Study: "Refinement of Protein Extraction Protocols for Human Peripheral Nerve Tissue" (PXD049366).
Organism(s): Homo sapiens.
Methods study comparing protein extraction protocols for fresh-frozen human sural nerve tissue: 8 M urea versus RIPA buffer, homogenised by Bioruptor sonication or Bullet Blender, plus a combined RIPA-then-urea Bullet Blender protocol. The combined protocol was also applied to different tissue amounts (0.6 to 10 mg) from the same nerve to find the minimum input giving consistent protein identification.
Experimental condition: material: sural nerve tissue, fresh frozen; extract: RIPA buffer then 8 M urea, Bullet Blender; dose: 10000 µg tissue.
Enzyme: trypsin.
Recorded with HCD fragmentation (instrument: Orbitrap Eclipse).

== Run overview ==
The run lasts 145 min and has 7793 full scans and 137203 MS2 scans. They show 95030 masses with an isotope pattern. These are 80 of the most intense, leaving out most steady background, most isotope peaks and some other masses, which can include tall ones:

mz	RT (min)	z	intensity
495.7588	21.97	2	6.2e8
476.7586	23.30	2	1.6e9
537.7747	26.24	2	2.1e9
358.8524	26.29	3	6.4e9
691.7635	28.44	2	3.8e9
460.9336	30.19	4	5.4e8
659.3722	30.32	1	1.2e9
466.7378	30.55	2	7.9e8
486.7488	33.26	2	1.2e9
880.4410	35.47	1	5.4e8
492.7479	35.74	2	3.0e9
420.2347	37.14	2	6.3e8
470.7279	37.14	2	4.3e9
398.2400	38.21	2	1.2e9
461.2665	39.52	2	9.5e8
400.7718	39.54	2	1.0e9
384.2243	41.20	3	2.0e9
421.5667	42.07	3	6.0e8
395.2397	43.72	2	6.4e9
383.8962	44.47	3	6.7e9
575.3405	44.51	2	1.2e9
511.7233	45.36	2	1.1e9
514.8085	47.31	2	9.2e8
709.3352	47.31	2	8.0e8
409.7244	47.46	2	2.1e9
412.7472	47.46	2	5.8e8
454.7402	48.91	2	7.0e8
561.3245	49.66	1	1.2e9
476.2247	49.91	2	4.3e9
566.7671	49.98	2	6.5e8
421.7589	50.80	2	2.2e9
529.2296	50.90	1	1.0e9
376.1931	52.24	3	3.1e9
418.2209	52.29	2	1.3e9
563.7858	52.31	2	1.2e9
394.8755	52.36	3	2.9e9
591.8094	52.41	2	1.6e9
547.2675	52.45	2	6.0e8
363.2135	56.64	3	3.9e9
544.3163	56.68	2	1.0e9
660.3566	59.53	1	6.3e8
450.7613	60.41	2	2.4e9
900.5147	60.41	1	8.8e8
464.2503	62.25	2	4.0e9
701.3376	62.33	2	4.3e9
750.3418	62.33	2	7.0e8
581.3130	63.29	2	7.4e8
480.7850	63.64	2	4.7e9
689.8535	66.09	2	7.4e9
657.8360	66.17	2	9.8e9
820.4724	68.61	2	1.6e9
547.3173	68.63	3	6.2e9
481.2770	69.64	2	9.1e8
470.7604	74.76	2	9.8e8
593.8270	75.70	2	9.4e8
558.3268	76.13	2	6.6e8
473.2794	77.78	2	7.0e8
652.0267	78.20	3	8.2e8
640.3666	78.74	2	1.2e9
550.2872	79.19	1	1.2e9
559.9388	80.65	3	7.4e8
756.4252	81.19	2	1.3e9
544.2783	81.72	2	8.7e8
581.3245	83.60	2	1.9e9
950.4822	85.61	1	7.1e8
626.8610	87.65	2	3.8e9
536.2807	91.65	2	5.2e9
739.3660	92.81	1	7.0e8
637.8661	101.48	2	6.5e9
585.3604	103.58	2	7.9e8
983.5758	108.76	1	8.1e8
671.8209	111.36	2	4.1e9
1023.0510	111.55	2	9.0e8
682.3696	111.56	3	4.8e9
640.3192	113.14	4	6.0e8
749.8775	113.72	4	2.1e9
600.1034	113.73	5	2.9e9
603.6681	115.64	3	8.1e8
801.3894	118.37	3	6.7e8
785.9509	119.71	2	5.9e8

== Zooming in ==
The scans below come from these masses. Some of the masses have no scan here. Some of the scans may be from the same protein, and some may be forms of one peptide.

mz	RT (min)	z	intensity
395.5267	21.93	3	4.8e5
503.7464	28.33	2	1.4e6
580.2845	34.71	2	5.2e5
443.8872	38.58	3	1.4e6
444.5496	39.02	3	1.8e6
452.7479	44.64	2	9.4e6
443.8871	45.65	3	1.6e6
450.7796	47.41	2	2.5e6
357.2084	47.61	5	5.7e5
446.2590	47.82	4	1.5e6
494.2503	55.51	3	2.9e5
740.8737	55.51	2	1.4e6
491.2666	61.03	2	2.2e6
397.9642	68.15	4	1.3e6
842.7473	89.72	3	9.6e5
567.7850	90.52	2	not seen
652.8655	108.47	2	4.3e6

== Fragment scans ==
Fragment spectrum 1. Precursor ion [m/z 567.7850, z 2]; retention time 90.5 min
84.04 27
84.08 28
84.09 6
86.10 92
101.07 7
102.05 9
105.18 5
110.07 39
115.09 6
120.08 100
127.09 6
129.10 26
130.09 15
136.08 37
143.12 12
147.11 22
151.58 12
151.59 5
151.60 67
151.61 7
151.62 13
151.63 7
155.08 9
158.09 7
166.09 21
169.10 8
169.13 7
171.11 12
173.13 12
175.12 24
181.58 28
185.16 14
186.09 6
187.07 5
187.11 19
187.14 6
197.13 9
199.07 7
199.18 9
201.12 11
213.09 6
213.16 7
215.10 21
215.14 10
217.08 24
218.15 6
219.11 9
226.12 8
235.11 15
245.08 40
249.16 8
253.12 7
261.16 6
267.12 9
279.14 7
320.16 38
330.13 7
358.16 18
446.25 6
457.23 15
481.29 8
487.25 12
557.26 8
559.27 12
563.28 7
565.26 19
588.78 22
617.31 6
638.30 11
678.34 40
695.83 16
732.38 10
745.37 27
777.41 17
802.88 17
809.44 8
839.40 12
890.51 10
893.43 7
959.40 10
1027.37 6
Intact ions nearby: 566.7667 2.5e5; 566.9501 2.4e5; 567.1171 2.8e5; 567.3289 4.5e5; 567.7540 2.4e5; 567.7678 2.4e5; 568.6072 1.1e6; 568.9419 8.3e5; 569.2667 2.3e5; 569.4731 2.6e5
Proposed peptides:
- DELVLMMQR | 99%
From: Protein TFG (TFG, Q92734)
Peak annotations:
84.04,immonium E-H2O
86.10,immonium L/I
101.07,immonium Q
102.05,immonium E
158.09,y1-NH3
175.12,y1
217.08,a2
245.08,b2
358.16,b3
457.23,b4
559.27,prec-NH3^2
565.26,y4
678.34,y5
777.41,y6

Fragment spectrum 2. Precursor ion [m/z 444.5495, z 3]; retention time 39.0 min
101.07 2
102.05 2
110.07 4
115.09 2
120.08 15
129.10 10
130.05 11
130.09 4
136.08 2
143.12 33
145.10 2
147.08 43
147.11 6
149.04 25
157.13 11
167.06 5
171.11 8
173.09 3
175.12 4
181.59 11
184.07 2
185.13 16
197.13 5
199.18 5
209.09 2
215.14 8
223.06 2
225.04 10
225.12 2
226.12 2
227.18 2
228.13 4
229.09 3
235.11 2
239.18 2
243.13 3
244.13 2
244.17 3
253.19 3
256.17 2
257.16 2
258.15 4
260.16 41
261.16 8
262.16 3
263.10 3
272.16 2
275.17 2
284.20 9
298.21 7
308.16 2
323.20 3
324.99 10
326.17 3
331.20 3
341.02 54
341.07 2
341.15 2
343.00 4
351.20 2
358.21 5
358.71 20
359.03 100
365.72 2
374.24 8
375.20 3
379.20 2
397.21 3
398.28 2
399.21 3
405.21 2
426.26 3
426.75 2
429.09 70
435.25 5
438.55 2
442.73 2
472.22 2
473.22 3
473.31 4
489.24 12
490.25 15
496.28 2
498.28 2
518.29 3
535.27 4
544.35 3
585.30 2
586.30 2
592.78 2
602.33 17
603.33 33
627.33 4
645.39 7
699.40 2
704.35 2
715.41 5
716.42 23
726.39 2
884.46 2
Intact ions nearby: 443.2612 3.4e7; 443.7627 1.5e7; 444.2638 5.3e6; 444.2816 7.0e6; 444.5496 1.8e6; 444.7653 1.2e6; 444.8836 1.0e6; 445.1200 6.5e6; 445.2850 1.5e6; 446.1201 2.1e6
Proposed peptides:
- FDGQSAVEVHSR | 85%
- other | 15%
From: Laminin subunit alpha-4 (LAMA4, Q16363)
Peak annotations:
101.07,immonium Q
102.05,immonium E
110.07,immonium H
120.08,immonium F
175.12,y1
235.11,a2
263.10,b2
399.21,y3
438.55,prec-H2O^3
442.73,y8^2
498.28,y4
535.27,y10^2
592.78,y11^2
627.33,y5
726.39,y6
884.46,y8

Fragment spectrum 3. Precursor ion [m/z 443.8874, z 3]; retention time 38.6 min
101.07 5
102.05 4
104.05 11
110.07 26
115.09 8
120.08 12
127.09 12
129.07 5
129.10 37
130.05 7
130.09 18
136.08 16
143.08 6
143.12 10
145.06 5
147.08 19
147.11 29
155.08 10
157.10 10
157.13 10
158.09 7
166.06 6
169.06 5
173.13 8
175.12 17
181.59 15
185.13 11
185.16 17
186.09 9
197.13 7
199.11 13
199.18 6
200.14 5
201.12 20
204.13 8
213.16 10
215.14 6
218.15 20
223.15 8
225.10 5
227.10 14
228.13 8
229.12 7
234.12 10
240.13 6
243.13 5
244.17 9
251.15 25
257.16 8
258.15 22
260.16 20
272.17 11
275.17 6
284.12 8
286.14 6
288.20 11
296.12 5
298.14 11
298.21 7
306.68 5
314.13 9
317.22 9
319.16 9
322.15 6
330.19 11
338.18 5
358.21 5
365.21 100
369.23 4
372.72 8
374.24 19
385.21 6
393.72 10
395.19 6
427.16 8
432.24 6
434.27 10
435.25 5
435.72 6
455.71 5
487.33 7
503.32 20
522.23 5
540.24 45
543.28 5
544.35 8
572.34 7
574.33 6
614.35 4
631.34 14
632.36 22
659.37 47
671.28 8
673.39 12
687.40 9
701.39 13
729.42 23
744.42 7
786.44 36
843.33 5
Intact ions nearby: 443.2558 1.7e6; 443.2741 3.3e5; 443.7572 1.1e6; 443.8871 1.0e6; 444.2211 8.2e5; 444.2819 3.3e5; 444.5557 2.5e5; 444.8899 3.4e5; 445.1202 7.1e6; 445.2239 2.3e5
Proposed peptides:
- LHSSDMN(deam)GLVQK | 99%
From: Laminin subunit alpha-4 (LAMA4, Q16363)
Peak annotations:
101.07,immonium Q
104.05,immonium M
110.07,immonium H
129.10,y1-H2O
130.09,y1-NH3
147.11,y1
223.15,a2
244.17,y4^2
251.15,b2
257.16,y2-H2O
258.15,y2-NH3
275.17,y2
286.14,int. N(deam)GL
330.19,y6^2
338.18,b3
374.24,y3
427.16,int. HSSD
487.33,y4
522.23,b5-H2O
540.24,b5
544.35,y5
659.37,y6
671.28,b6
843.33,b8

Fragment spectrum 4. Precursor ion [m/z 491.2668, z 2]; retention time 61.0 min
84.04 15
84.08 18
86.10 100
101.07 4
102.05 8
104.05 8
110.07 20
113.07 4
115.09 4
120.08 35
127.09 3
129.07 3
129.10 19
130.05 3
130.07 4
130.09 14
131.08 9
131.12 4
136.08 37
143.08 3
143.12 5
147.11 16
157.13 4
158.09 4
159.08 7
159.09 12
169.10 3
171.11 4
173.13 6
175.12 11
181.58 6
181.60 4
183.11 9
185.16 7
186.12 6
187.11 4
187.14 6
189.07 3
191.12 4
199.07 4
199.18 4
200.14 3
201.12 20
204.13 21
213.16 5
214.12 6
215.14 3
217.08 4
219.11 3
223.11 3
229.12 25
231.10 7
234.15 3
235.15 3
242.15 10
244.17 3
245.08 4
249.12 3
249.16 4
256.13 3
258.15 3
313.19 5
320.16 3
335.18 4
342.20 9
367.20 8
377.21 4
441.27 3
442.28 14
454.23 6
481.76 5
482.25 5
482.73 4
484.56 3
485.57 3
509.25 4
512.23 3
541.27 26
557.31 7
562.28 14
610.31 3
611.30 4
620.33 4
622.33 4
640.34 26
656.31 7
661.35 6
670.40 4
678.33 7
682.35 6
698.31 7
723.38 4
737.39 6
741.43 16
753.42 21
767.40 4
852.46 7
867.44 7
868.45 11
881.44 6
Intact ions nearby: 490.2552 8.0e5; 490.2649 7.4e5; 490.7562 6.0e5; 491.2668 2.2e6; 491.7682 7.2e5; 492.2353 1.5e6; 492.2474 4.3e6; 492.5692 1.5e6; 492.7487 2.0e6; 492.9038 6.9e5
Proposed peptides:
- LDIVSSYGK | 99%
From: Beta-hexosaminidase subunit alpha (HEXA, P06865)
Peak annotations:
84.08,immonium K-NH3
86.10,immonium L/I
129.10,y1-H2O
130.09,y1-NH3
136.08,immonium Y
147.11,y1
185.16,int. IV-CO
186.12,y2-H2O
187.11,y2-NH3
201.12,a2
204.13,y2
213.16,int. IV
229.12,b2
342.20,b3
367.20,y3
377.21,y7^2
441.27,b4
454.23,y4
541.27,y5
622.33,y6-H2O
640.34,y6
753.42,y7
868.45,y8

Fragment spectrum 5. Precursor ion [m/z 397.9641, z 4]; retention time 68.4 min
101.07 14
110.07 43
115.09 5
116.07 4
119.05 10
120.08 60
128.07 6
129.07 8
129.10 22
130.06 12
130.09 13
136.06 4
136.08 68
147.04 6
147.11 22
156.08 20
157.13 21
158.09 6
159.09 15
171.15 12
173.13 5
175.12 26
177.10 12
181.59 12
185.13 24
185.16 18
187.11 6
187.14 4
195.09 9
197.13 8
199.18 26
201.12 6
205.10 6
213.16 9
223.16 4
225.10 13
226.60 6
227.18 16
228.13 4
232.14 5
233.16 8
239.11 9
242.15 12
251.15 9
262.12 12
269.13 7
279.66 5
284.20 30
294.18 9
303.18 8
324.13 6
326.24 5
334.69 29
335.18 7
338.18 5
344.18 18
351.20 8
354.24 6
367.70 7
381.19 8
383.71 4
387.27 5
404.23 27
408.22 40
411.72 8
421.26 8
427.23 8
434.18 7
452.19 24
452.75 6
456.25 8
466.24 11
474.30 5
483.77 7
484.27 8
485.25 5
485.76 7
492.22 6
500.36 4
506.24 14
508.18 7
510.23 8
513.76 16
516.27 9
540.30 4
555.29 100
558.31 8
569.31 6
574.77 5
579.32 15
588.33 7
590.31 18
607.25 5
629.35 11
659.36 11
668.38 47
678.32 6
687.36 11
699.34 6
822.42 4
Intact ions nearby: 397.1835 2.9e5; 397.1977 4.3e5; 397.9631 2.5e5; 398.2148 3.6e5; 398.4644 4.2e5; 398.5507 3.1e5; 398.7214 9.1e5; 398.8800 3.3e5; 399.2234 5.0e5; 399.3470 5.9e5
Proposed peptides:
- DAHSVLLSHIFHGR | 99%
From: GDH/6PGL endoplasmic bifunctional protein (H6PD, O95479)
Peak annotations:
110.07,immonium H
120.08,immonium F
158.09,y1-NH3
175.12,y1
232.14,y2
324.13,b3
383.71,y6^2
427.23,y7^2
483.77,y8^2
484.27,y8^2 M+1
492.22,b5-H2O
510.23,b5
516.27,y4
629.35,y5
Likely co-fragmented peptide: GAIFGGFK/2 at m/z 398.72, with b2 129.07, y1 147.11, b3 242.15, y2 294.18, y3 351.20, y4 408.22, y5 555.29, y6 668.38

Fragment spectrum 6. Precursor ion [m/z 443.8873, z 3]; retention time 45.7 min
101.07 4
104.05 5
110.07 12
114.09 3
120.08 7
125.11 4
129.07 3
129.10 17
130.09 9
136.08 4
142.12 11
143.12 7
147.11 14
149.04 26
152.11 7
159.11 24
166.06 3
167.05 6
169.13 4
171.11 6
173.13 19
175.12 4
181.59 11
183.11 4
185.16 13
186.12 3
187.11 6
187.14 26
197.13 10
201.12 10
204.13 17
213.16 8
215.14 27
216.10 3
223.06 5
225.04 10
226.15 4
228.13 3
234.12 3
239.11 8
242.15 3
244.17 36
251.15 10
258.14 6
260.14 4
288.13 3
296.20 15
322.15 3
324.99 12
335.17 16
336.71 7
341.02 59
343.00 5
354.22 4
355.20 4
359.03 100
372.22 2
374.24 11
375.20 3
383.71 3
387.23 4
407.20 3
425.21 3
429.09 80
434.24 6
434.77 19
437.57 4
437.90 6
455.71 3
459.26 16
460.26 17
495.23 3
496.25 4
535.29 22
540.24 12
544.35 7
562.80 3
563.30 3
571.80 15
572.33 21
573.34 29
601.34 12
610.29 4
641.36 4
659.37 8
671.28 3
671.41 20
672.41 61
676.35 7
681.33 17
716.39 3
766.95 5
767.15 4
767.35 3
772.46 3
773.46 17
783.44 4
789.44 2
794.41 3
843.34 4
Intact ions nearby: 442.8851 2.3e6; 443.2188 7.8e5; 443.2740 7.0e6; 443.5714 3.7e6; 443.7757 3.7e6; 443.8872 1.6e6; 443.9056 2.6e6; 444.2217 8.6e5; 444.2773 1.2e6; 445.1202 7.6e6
Same precursor as scan 3, but 7 min later. Recurring here: that scan's b5, b6, b8, y1, y3, y4^2, y5 and y6.
Proposed peptides:
- LHSSDMN(deam)GLVQK | 90%
From: Laminin subunit alpha-4 (LAMA4, Q16363)
Peak annotations:
101.07,immonium Q
104.05,immonium M
110.07,immonium H
129.10,y1-H2O
130.09,y1-NH3
147.11,y1
244.17,y4^2
251.15,b2
258.14,y2-NH3
374.24,y3
407.20,b4-H2O
425.21,b4
540.24,b5
544.35,y5
659.37,y6
671.28,b6
843.34,b8

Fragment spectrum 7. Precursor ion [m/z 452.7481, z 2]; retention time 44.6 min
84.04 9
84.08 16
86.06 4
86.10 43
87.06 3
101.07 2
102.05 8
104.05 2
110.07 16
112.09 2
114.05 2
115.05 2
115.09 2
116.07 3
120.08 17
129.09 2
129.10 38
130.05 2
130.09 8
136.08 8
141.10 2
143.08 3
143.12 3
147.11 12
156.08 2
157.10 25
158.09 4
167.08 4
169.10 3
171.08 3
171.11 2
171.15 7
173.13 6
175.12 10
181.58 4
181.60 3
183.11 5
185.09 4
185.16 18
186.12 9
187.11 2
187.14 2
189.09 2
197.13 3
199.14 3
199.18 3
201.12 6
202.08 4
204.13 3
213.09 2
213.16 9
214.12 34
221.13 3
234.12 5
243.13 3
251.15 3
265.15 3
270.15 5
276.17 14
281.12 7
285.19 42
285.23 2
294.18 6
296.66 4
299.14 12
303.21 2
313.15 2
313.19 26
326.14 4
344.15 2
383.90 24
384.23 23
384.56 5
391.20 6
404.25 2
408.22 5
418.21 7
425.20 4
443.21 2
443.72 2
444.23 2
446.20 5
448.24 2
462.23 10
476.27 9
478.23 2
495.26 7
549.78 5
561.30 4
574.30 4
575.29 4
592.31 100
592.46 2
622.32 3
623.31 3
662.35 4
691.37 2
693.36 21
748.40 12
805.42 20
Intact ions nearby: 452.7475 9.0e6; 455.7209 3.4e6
Proposed peptides:
- VGGVPSNFK | 99%
From: Laminin subunit alpha-4 (LAMA4, Q16363)
Peak annotations:
84.08,immonium K-NH3
87.06,immonium N
115.05,int. GG
120.08,immonium F
129.10,a2
130.09,y1-NH3
147.11,y1
157.10,b2
167.08,int. PS-H2O
185.09,int. PS
186.12,a3
197.13,int. VP
202.08,int. SN
214.12,b3
281.12,int. PSN-H2O
285.19,a4
294.18,y2
296.66,y5^2
299.14,int. PSN
313.19,b4
391.20,y3-NH3
408.22,y3
446.20,int. PSNF
478.23,y4-NH3
495.26,y4
574.30,y5-H2O
592.31,y5
748.40,y7
805.42,y8

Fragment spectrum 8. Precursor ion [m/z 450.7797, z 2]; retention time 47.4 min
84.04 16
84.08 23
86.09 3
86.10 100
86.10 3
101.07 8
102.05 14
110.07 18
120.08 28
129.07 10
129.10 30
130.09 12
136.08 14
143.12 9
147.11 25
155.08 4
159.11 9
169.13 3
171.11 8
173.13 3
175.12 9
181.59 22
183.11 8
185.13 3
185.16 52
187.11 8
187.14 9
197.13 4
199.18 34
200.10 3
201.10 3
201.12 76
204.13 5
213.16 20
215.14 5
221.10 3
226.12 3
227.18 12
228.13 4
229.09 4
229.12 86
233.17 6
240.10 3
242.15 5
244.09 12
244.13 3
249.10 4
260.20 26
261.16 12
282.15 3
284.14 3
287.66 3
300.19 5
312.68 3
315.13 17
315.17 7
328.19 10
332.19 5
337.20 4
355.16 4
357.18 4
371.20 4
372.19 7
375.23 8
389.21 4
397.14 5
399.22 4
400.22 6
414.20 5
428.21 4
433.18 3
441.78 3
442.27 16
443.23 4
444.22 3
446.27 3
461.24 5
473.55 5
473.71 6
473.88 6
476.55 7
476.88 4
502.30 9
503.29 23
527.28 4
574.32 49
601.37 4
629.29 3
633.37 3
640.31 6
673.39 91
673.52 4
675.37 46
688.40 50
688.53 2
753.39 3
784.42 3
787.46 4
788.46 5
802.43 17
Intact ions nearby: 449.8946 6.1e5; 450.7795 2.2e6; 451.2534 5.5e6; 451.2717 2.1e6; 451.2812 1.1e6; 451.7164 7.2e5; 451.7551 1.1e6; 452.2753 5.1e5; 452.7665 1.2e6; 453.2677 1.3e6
Proposed peptides:
- LVSVLQNK | 99%
From: Alanine--tRNA ligase, cytoplasmic (AARS1, P49588)
Peak annotations:
84.04,immonium Q-NH3
84.08,immonium K-NH3
86.10,immonium L/I
101.07,immonium Q
129.10,y1-H2O
130.09,y1-NH3
147.11,y1
185.16,a2
213.16,b2
244.13,y2-NH3
261.16,y2
300.19,b3
371.20,y3-H2O
372.19,y3-NH3
389.21,y3
441.78,prec-H2O^2
442.27,prec-NH3^2
502.30,y4
601.37,y5
688.40,y6
787.46,y7
Likely co-fragmented peptide: VEVAGADLK/2 at m/z 451.25, with b2 229.12, y2 260.20, b3 328.19, y3 375.23, b4 399.22, y5 503.29, b6 527.28, y6 574.32, y7 673.39, y8 802.43

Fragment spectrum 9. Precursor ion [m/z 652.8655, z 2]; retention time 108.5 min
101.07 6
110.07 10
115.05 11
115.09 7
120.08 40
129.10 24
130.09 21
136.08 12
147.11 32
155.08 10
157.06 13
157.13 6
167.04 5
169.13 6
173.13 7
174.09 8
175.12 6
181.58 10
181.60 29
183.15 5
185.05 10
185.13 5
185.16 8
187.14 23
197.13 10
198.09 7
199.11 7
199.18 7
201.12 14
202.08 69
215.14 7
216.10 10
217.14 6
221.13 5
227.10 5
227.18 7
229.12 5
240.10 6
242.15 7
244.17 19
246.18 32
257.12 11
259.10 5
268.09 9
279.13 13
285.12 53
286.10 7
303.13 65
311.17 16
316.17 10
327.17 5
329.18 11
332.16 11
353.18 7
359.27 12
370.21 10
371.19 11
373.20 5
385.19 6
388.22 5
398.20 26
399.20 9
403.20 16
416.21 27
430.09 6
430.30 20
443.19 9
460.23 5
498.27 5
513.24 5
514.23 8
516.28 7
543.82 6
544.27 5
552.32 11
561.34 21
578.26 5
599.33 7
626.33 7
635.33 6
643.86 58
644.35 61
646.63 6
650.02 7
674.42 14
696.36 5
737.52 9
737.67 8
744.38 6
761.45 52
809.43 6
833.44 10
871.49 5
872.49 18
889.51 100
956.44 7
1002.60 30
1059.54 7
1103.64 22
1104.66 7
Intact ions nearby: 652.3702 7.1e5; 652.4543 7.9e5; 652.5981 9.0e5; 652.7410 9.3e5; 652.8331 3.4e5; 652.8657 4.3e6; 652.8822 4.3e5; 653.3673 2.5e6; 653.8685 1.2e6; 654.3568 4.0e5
Proposed peptides:
- SNTIQSIMAIVK | 99%
From: Guanine nucleotide-binding protein G(i) subunit alpha-2 (GNAI2, P04899)
Peak annotations:
101.07,immonium Q
129.10,y1-H2O
130.09,y1-NH3
147.11,y1
157.13,int. AI-CO
173.13,int. SI-CO
174.09,a2
185.05,b2-NH3
185.13,int. AI
187.14,int. TI-CO
197.13,int. TI-H2O
198.09,int. NT-H2O
201.12,int. SI
202.08,b2
215.14,int. TI
216.10,int. NT
242.15,int. IQ
246.18,y2
285.12,b3-H2O
286.10,b3-NH3
303.13,b3
311.17,int. NTI-H2O
316.17,int. IMA
329.18,int. NTI
332.16,int. SIM
359.27,y3
388.22,a4
398.20,b4-H2O
403.20,int. SIMA
416.21,b4
430.30,y4
543.82,y10-NH3^2
544.27,b5
552.32,y10^2
561.34,y5
643.86,prec-H2O^2
644.35,prec-NH3^2
674.42,y6
744.38,b7
761.45,y7
871.49,y8-H2O
872.49,y8-NH3
889.51,y8
1002.60,y9
1059.54,b10
1103.64,y10

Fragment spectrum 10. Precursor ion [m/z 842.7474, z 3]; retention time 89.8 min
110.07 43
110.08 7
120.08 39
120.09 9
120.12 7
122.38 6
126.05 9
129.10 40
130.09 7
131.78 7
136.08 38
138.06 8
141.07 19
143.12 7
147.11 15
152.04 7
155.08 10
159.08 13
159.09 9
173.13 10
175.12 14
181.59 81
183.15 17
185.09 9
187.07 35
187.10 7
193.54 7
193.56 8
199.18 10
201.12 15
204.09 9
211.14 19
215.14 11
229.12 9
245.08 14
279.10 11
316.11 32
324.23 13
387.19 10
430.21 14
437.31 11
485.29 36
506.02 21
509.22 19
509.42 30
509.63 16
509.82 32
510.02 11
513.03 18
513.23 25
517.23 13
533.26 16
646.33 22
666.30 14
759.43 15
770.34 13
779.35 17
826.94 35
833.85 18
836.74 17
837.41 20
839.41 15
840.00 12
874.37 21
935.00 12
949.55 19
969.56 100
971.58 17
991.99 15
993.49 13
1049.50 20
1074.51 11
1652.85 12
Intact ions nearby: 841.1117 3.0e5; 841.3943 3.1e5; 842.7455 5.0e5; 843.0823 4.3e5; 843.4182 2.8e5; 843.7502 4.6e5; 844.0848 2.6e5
Proposed peptides:
- ADELDDSKPPPSSSMPLILQEEK | 90%
From: Dystroglycan 1 (DAG1, Q14118)
Peak annotations:
129.10,y1-H2O
130.09,y1-NH3
147.11,y1
159.08,a2
187.07,b2
316.11,b3
324.23,int. PLI
387.19,y3-H2O
437.31,int. PLIL
485.29,y8^2
533.26,y4
646.33,y5
759.43,y6
770.34,b15-H2O^2
779.35,b15^2
826.94,y15^2
836.74,prec-H2O^3
874.37,b8
969.56,y8
991.99,y18^2
1049.50,y19^2
1652.85,y15

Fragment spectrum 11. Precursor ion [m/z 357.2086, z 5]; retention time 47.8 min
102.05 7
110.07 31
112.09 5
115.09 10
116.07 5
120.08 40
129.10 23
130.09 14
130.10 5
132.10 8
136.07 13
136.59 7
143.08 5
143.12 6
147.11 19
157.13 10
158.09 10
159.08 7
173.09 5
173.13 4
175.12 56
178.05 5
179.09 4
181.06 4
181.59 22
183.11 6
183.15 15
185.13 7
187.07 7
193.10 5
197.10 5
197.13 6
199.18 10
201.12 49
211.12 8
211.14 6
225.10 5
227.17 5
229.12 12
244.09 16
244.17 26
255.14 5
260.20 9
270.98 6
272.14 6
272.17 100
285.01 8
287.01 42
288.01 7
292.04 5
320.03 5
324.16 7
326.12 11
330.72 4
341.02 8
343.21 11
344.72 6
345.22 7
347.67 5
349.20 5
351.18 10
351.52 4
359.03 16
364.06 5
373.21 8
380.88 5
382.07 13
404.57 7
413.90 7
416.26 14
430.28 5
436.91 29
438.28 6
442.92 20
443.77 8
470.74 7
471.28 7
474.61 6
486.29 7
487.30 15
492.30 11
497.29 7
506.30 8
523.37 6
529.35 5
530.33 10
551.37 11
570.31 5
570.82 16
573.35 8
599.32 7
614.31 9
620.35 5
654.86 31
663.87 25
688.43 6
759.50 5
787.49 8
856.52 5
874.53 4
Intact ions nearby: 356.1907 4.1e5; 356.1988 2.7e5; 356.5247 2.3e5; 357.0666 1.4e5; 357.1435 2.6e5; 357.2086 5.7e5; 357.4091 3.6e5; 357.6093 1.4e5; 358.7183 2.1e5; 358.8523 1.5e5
Proposed peptides:
- ARPILHVSHEVSIAPR | 99%
From: Integrin alpha-7 (ITGA7, Q13683)
Peak annotations:
102.05,immonium E
110.07,immonium H
112.09,immonium R-NH3
136.59,y2^2
158.09,y1-NH3
175.12,y1
211.12,b2-NH3
255.14,y2-NH3
272.17,y2
343.21,y3
344.72,b6^2
380.88,b10^3
413.90,b11^3
438.28,b4
442.92,b12^3
497.29,b9-H2O^2
506.30,b9^2
523.37,a5
551.37,b5
570.82,b10^2
620.35,b11^2
654.86,b12-H2O^2
663.87,b12^2
688.43,b6
759.50,a7
787.49,b7
856.52,b8-H2O
874.53,b8

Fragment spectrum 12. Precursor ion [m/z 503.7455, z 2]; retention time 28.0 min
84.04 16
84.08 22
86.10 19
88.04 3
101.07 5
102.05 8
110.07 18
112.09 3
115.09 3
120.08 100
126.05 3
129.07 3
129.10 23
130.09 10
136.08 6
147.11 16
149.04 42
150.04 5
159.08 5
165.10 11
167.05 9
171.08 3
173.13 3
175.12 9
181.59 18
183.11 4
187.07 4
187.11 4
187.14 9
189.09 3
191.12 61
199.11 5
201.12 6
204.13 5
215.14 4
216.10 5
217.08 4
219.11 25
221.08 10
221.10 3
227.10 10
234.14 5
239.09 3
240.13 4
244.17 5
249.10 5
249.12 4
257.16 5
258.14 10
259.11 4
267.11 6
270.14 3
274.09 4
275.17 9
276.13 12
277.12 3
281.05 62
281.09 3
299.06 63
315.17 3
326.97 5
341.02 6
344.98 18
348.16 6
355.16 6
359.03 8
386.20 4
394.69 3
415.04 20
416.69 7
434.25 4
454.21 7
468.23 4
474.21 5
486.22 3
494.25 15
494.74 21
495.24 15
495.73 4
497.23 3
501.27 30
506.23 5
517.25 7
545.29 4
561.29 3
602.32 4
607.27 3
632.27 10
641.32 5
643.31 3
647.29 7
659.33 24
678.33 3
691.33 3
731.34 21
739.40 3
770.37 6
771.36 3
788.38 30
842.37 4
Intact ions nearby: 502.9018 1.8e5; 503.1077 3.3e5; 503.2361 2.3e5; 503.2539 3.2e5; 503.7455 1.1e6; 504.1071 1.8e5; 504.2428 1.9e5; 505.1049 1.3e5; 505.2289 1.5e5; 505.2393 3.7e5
Proposed peptides:
- AFEGTPEQK | 99%
From: Beta-hexosaminidase subunit alpha (HEXA, P06865)
Peak annotations:
84.04,immonium E-H2O
84.08,immonium K-NH3
101.07,immonium Q
102.05,immonium E
120.08,immonium F
129.10,y1-H2O
130.09,y1-NH3
147.11,y1
191.12,a2
219.11,b2
257.16,y2-H2O
258.14,y2-NH3
275.17,y2
348.16,b3
355.16,int. PEQ
386.20,y3-H2O
394.69,y7^2
468.23,y8^2
494.74,prec-H2O^2
501.27,y4
506.23,b5
602.32,y5
641.32,y6-H2O
659.33,y6
770.37,y7-H2O
788.38,y7
842.37,b8-H2O

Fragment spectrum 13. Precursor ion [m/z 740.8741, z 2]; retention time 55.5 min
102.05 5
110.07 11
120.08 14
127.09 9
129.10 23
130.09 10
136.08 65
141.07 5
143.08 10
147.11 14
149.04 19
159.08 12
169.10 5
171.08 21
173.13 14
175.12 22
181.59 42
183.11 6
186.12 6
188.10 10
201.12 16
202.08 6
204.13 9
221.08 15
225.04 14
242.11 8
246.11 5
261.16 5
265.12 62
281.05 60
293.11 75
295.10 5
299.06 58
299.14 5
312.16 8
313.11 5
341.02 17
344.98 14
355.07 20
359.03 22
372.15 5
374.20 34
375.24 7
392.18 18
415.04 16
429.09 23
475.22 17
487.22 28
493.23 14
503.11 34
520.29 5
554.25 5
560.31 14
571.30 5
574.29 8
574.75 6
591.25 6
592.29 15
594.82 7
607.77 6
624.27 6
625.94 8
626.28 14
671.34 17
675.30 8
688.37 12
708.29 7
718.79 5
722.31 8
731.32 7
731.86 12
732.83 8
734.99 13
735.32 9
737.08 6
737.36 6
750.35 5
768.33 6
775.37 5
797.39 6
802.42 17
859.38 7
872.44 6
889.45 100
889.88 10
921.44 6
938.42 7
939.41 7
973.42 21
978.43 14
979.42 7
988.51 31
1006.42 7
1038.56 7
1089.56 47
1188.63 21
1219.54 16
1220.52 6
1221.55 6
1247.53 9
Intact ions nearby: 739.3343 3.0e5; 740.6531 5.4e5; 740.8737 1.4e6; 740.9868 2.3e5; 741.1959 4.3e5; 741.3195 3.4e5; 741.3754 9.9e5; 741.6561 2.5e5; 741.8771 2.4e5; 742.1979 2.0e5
Proposed peptides:
- YEVTVSNQGQSLR | 99%
From: Integrin alpha-7 (ITGA7, Q13683)
Peak annotations:
102.05,immonium E
136.08,immonium Y
175.12,y1
265.12,a2
293.11,b2
375.24,y3
392.18,b3
475.22,b4-H2O
493.23,b4
560.31,y5
574.29,b5-H2O
592.29,b5
594.82,y11^2
671.34,y6-NH3
688.37,y6
731.86,prec-H2O^2
775.37,b7-H2O
802.42,y7
889.45,y8
921.44,b8
988.51,y9
1089.56,y10
1188.63,y11

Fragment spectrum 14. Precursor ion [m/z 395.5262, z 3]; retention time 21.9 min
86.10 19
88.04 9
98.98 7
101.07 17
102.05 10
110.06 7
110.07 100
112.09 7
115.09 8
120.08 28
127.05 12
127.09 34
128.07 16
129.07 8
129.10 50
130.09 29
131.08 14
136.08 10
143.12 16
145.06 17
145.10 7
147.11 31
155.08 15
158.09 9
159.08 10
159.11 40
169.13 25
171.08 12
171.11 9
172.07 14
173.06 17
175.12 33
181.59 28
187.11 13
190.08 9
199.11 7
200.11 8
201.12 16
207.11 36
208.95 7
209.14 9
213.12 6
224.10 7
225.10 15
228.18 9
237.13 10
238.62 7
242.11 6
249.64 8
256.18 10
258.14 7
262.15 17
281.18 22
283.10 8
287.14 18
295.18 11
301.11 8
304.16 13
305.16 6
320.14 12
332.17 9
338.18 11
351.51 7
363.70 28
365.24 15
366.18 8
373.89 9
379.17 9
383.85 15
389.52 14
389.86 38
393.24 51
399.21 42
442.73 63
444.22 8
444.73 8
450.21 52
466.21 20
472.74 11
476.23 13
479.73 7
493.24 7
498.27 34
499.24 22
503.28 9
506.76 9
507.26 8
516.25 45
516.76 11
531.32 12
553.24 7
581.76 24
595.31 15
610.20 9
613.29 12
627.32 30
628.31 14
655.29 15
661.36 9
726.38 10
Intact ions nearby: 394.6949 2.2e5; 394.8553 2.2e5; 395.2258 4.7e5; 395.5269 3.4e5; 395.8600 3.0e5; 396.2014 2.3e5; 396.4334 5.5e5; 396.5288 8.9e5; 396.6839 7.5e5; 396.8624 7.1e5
Compared with scan 2, this peptide measures about 147.07 Da lighter. Shared peaks include scan 2's y1, y3, y4, y5, y6 and y8^2.
Proposed peptides:
- DGQSAVEVHSR | 99%
From: Laminin subunit alpha-4 (LAMA4, Q16363)
Peak annotations:
88.04,a1
101.07,immonium Q
102.05,immonium E
110.07,immonium H
112.09,immonium R-NH3
145.06,a2
158.09,y1-NH3
173.06,b2
175.12,y1
200.11,y3^2
249.64,y4^2
258.14,int. SAV
262.15,y2
283.10,b3-H2O
301.11,b3
305.16,y5-H2O^2
338.18,y9^3
363.70,y6^2
366.18,int. EVH
389.52,prec-H2O^3
399.21,y3
442.73,y8^2
498.27,y4
506.76,y9^2
627.32,y5
726.38,y6

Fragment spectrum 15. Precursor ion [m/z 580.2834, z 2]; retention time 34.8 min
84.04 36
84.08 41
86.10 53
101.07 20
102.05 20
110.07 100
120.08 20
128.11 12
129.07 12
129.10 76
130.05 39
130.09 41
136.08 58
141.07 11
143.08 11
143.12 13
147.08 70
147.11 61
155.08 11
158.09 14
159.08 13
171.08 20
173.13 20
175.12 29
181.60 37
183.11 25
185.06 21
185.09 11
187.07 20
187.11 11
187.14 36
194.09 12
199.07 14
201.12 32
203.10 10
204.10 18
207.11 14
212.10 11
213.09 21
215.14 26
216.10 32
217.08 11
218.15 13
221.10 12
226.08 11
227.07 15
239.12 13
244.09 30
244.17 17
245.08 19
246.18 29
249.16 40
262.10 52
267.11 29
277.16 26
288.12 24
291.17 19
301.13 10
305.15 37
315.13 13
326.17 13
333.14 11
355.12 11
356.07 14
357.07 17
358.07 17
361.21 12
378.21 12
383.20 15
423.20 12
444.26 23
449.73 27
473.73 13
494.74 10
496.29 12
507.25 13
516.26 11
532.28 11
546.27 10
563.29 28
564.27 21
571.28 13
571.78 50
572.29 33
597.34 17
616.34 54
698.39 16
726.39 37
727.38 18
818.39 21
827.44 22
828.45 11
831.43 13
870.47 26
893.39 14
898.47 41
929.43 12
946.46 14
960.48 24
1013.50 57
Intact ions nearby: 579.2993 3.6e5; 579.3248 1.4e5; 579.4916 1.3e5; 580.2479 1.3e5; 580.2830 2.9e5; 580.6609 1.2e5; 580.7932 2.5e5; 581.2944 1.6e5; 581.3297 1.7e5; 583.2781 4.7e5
Proposed peptides:
- RPELTETADQ | 99%
From: Laminin subunit alpha-4 (LAMA4, Q16363)
Peak annotations:
84.04,immonium E-H2O
86.10,immonium L/I
101.07,immonium Q
102.05,immonium E
129.07,y1-H2O
130.05,y1-NH3
147.08,y1
244.09,y2-H2O
245.08,y2-NH3
262.10,y2
288.12,int. TAD
315.13,y3-H2O
333.14,y3
383.20,b3
449.73,b8^2
496.29,b4
507.25,b9^2
571.28,prec-H2O^2
571.78,prec-NH3^2
597.34,b5
698.39,a6
726.39,b6
827.44,b7
870.47,a8
898.47,b8
1013.50,b9

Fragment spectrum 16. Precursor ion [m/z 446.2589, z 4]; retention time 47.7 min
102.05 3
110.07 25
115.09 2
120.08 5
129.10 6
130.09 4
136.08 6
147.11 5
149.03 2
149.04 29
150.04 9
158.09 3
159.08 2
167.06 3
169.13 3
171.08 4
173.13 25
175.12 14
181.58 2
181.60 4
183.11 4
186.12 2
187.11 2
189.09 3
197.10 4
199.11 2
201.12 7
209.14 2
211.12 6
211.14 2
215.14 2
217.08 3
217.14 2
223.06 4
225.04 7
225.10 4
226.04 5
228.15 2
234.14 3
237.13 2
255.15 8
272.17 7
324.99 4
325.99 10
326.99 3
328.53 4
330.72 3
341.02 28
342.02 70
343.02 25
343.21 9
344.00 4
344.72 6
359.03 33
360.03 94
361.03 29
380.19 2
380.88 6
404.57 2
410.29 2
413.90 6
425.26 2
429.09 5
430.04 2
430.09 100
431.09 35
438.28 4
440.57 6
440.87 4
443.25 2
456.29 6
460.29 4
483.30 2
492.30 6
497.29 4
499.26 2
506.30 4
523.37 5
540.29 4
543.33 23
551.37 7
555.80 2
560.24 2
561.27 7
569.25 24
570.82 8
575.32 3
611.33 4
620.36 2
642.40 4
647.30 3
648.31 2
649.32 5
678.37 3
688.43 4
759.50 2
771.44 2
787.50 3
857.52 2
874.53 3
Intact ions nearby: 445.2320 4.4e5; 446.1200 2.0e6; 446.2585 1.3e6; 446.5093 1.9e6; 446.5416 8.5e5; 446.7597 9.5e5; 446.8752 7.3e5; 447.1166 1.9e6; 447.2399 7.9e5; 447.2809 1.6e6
Same neutral mass as scan 11, in a different charge state and at about the same time. Shared peaks include scan 11's b9^2, b10^2, b10^3, b11^2, b11^3, y1, y2 and y3.
Proposed peptides:
- ARPILHVSHEVSIAPR | 99%
From: Integrin alpha-7 (ITGA7, Q13683)
Peak annotations:
102.05,immonium E
110.07,immonium H
158.09,y1-NH3
175.12,y1
211.12,b2-NH3
228.15,b2
255.15,y2-NH3
272.17,y2
343.21,y3
344.72,b6^2
380.88,b10^3
410.29,a4
413.90,b11^3
438.28,b4
456.29,y4
497.29,b9-H2O^2
506.30,b9^2
523.37,a5
543.33,y5
551.37,b5
570.82,b10^2
620.36,b11^2
642.40,y6
688.43,b6
759.50,a7
771.44,y7
787.50,b7
874.53,b8

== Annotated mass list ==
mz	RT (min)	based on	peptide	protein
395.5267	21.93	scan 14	DGQSAVEVHSR	LAMA4
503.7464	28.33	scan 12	AFEGTPEQK	HEXA
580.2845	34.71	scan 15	RPELTETADQ	LAMA4
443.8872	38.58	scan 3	LHSSDMN(deam)GLVQK	LAMA4
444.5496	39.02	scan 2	FDGQSAVEVHSR	LAMA4
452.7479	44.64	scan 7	VGGVPSNFK	LAMA4
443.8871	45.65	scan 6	LHSSDMN(deam)GLVQK	LAMA4
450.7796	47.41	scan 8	LVSVLQNK	AARS1
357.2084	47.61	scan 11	ARPILHVSHEVSIAPR	ITGA7
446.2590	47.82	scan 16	ARPILHVSHEVSIAPR	ITGA7
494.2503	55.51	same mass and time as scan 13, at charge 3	YEVTVSNQGQSLR	ITGA7
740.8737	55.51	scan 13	YEVTVSNQGQSLR	ITGA7
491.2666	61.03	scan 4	LDIVSSYGK	HEXA
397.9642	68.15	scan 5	DAHSVLLSHIFHGR	H6PD
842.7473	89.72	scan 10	ADELDDSKPPPSSSMPLILQEEK	DAG1
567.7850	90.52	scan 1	DELVLMMQR	TFG
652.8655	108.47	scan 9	SNTIQSIMAIVK	GNAI2

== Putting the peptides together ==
- Scans 2, 3, 6, 7, 14 and 15: 5 peptides of Laminin subunit alpha-4 (LAMA4, Q16363). These scans cover residues 608-619, 838-849, 871-880 and 984-992 of its 1823 residues.
- Scans 4 and 12: 2 peptides of Beta-hexosaminidase subunit alpha (HEXA, P06865). These scans cover residues 360-368 and 441-449 of its 529 residues.
- Scans 11, 13 and 16: 2 peptides of Integrin alpha-7 (ITGA7, Q13683). These scans cover residues 515-530 and 886-898 of its 1181 residues.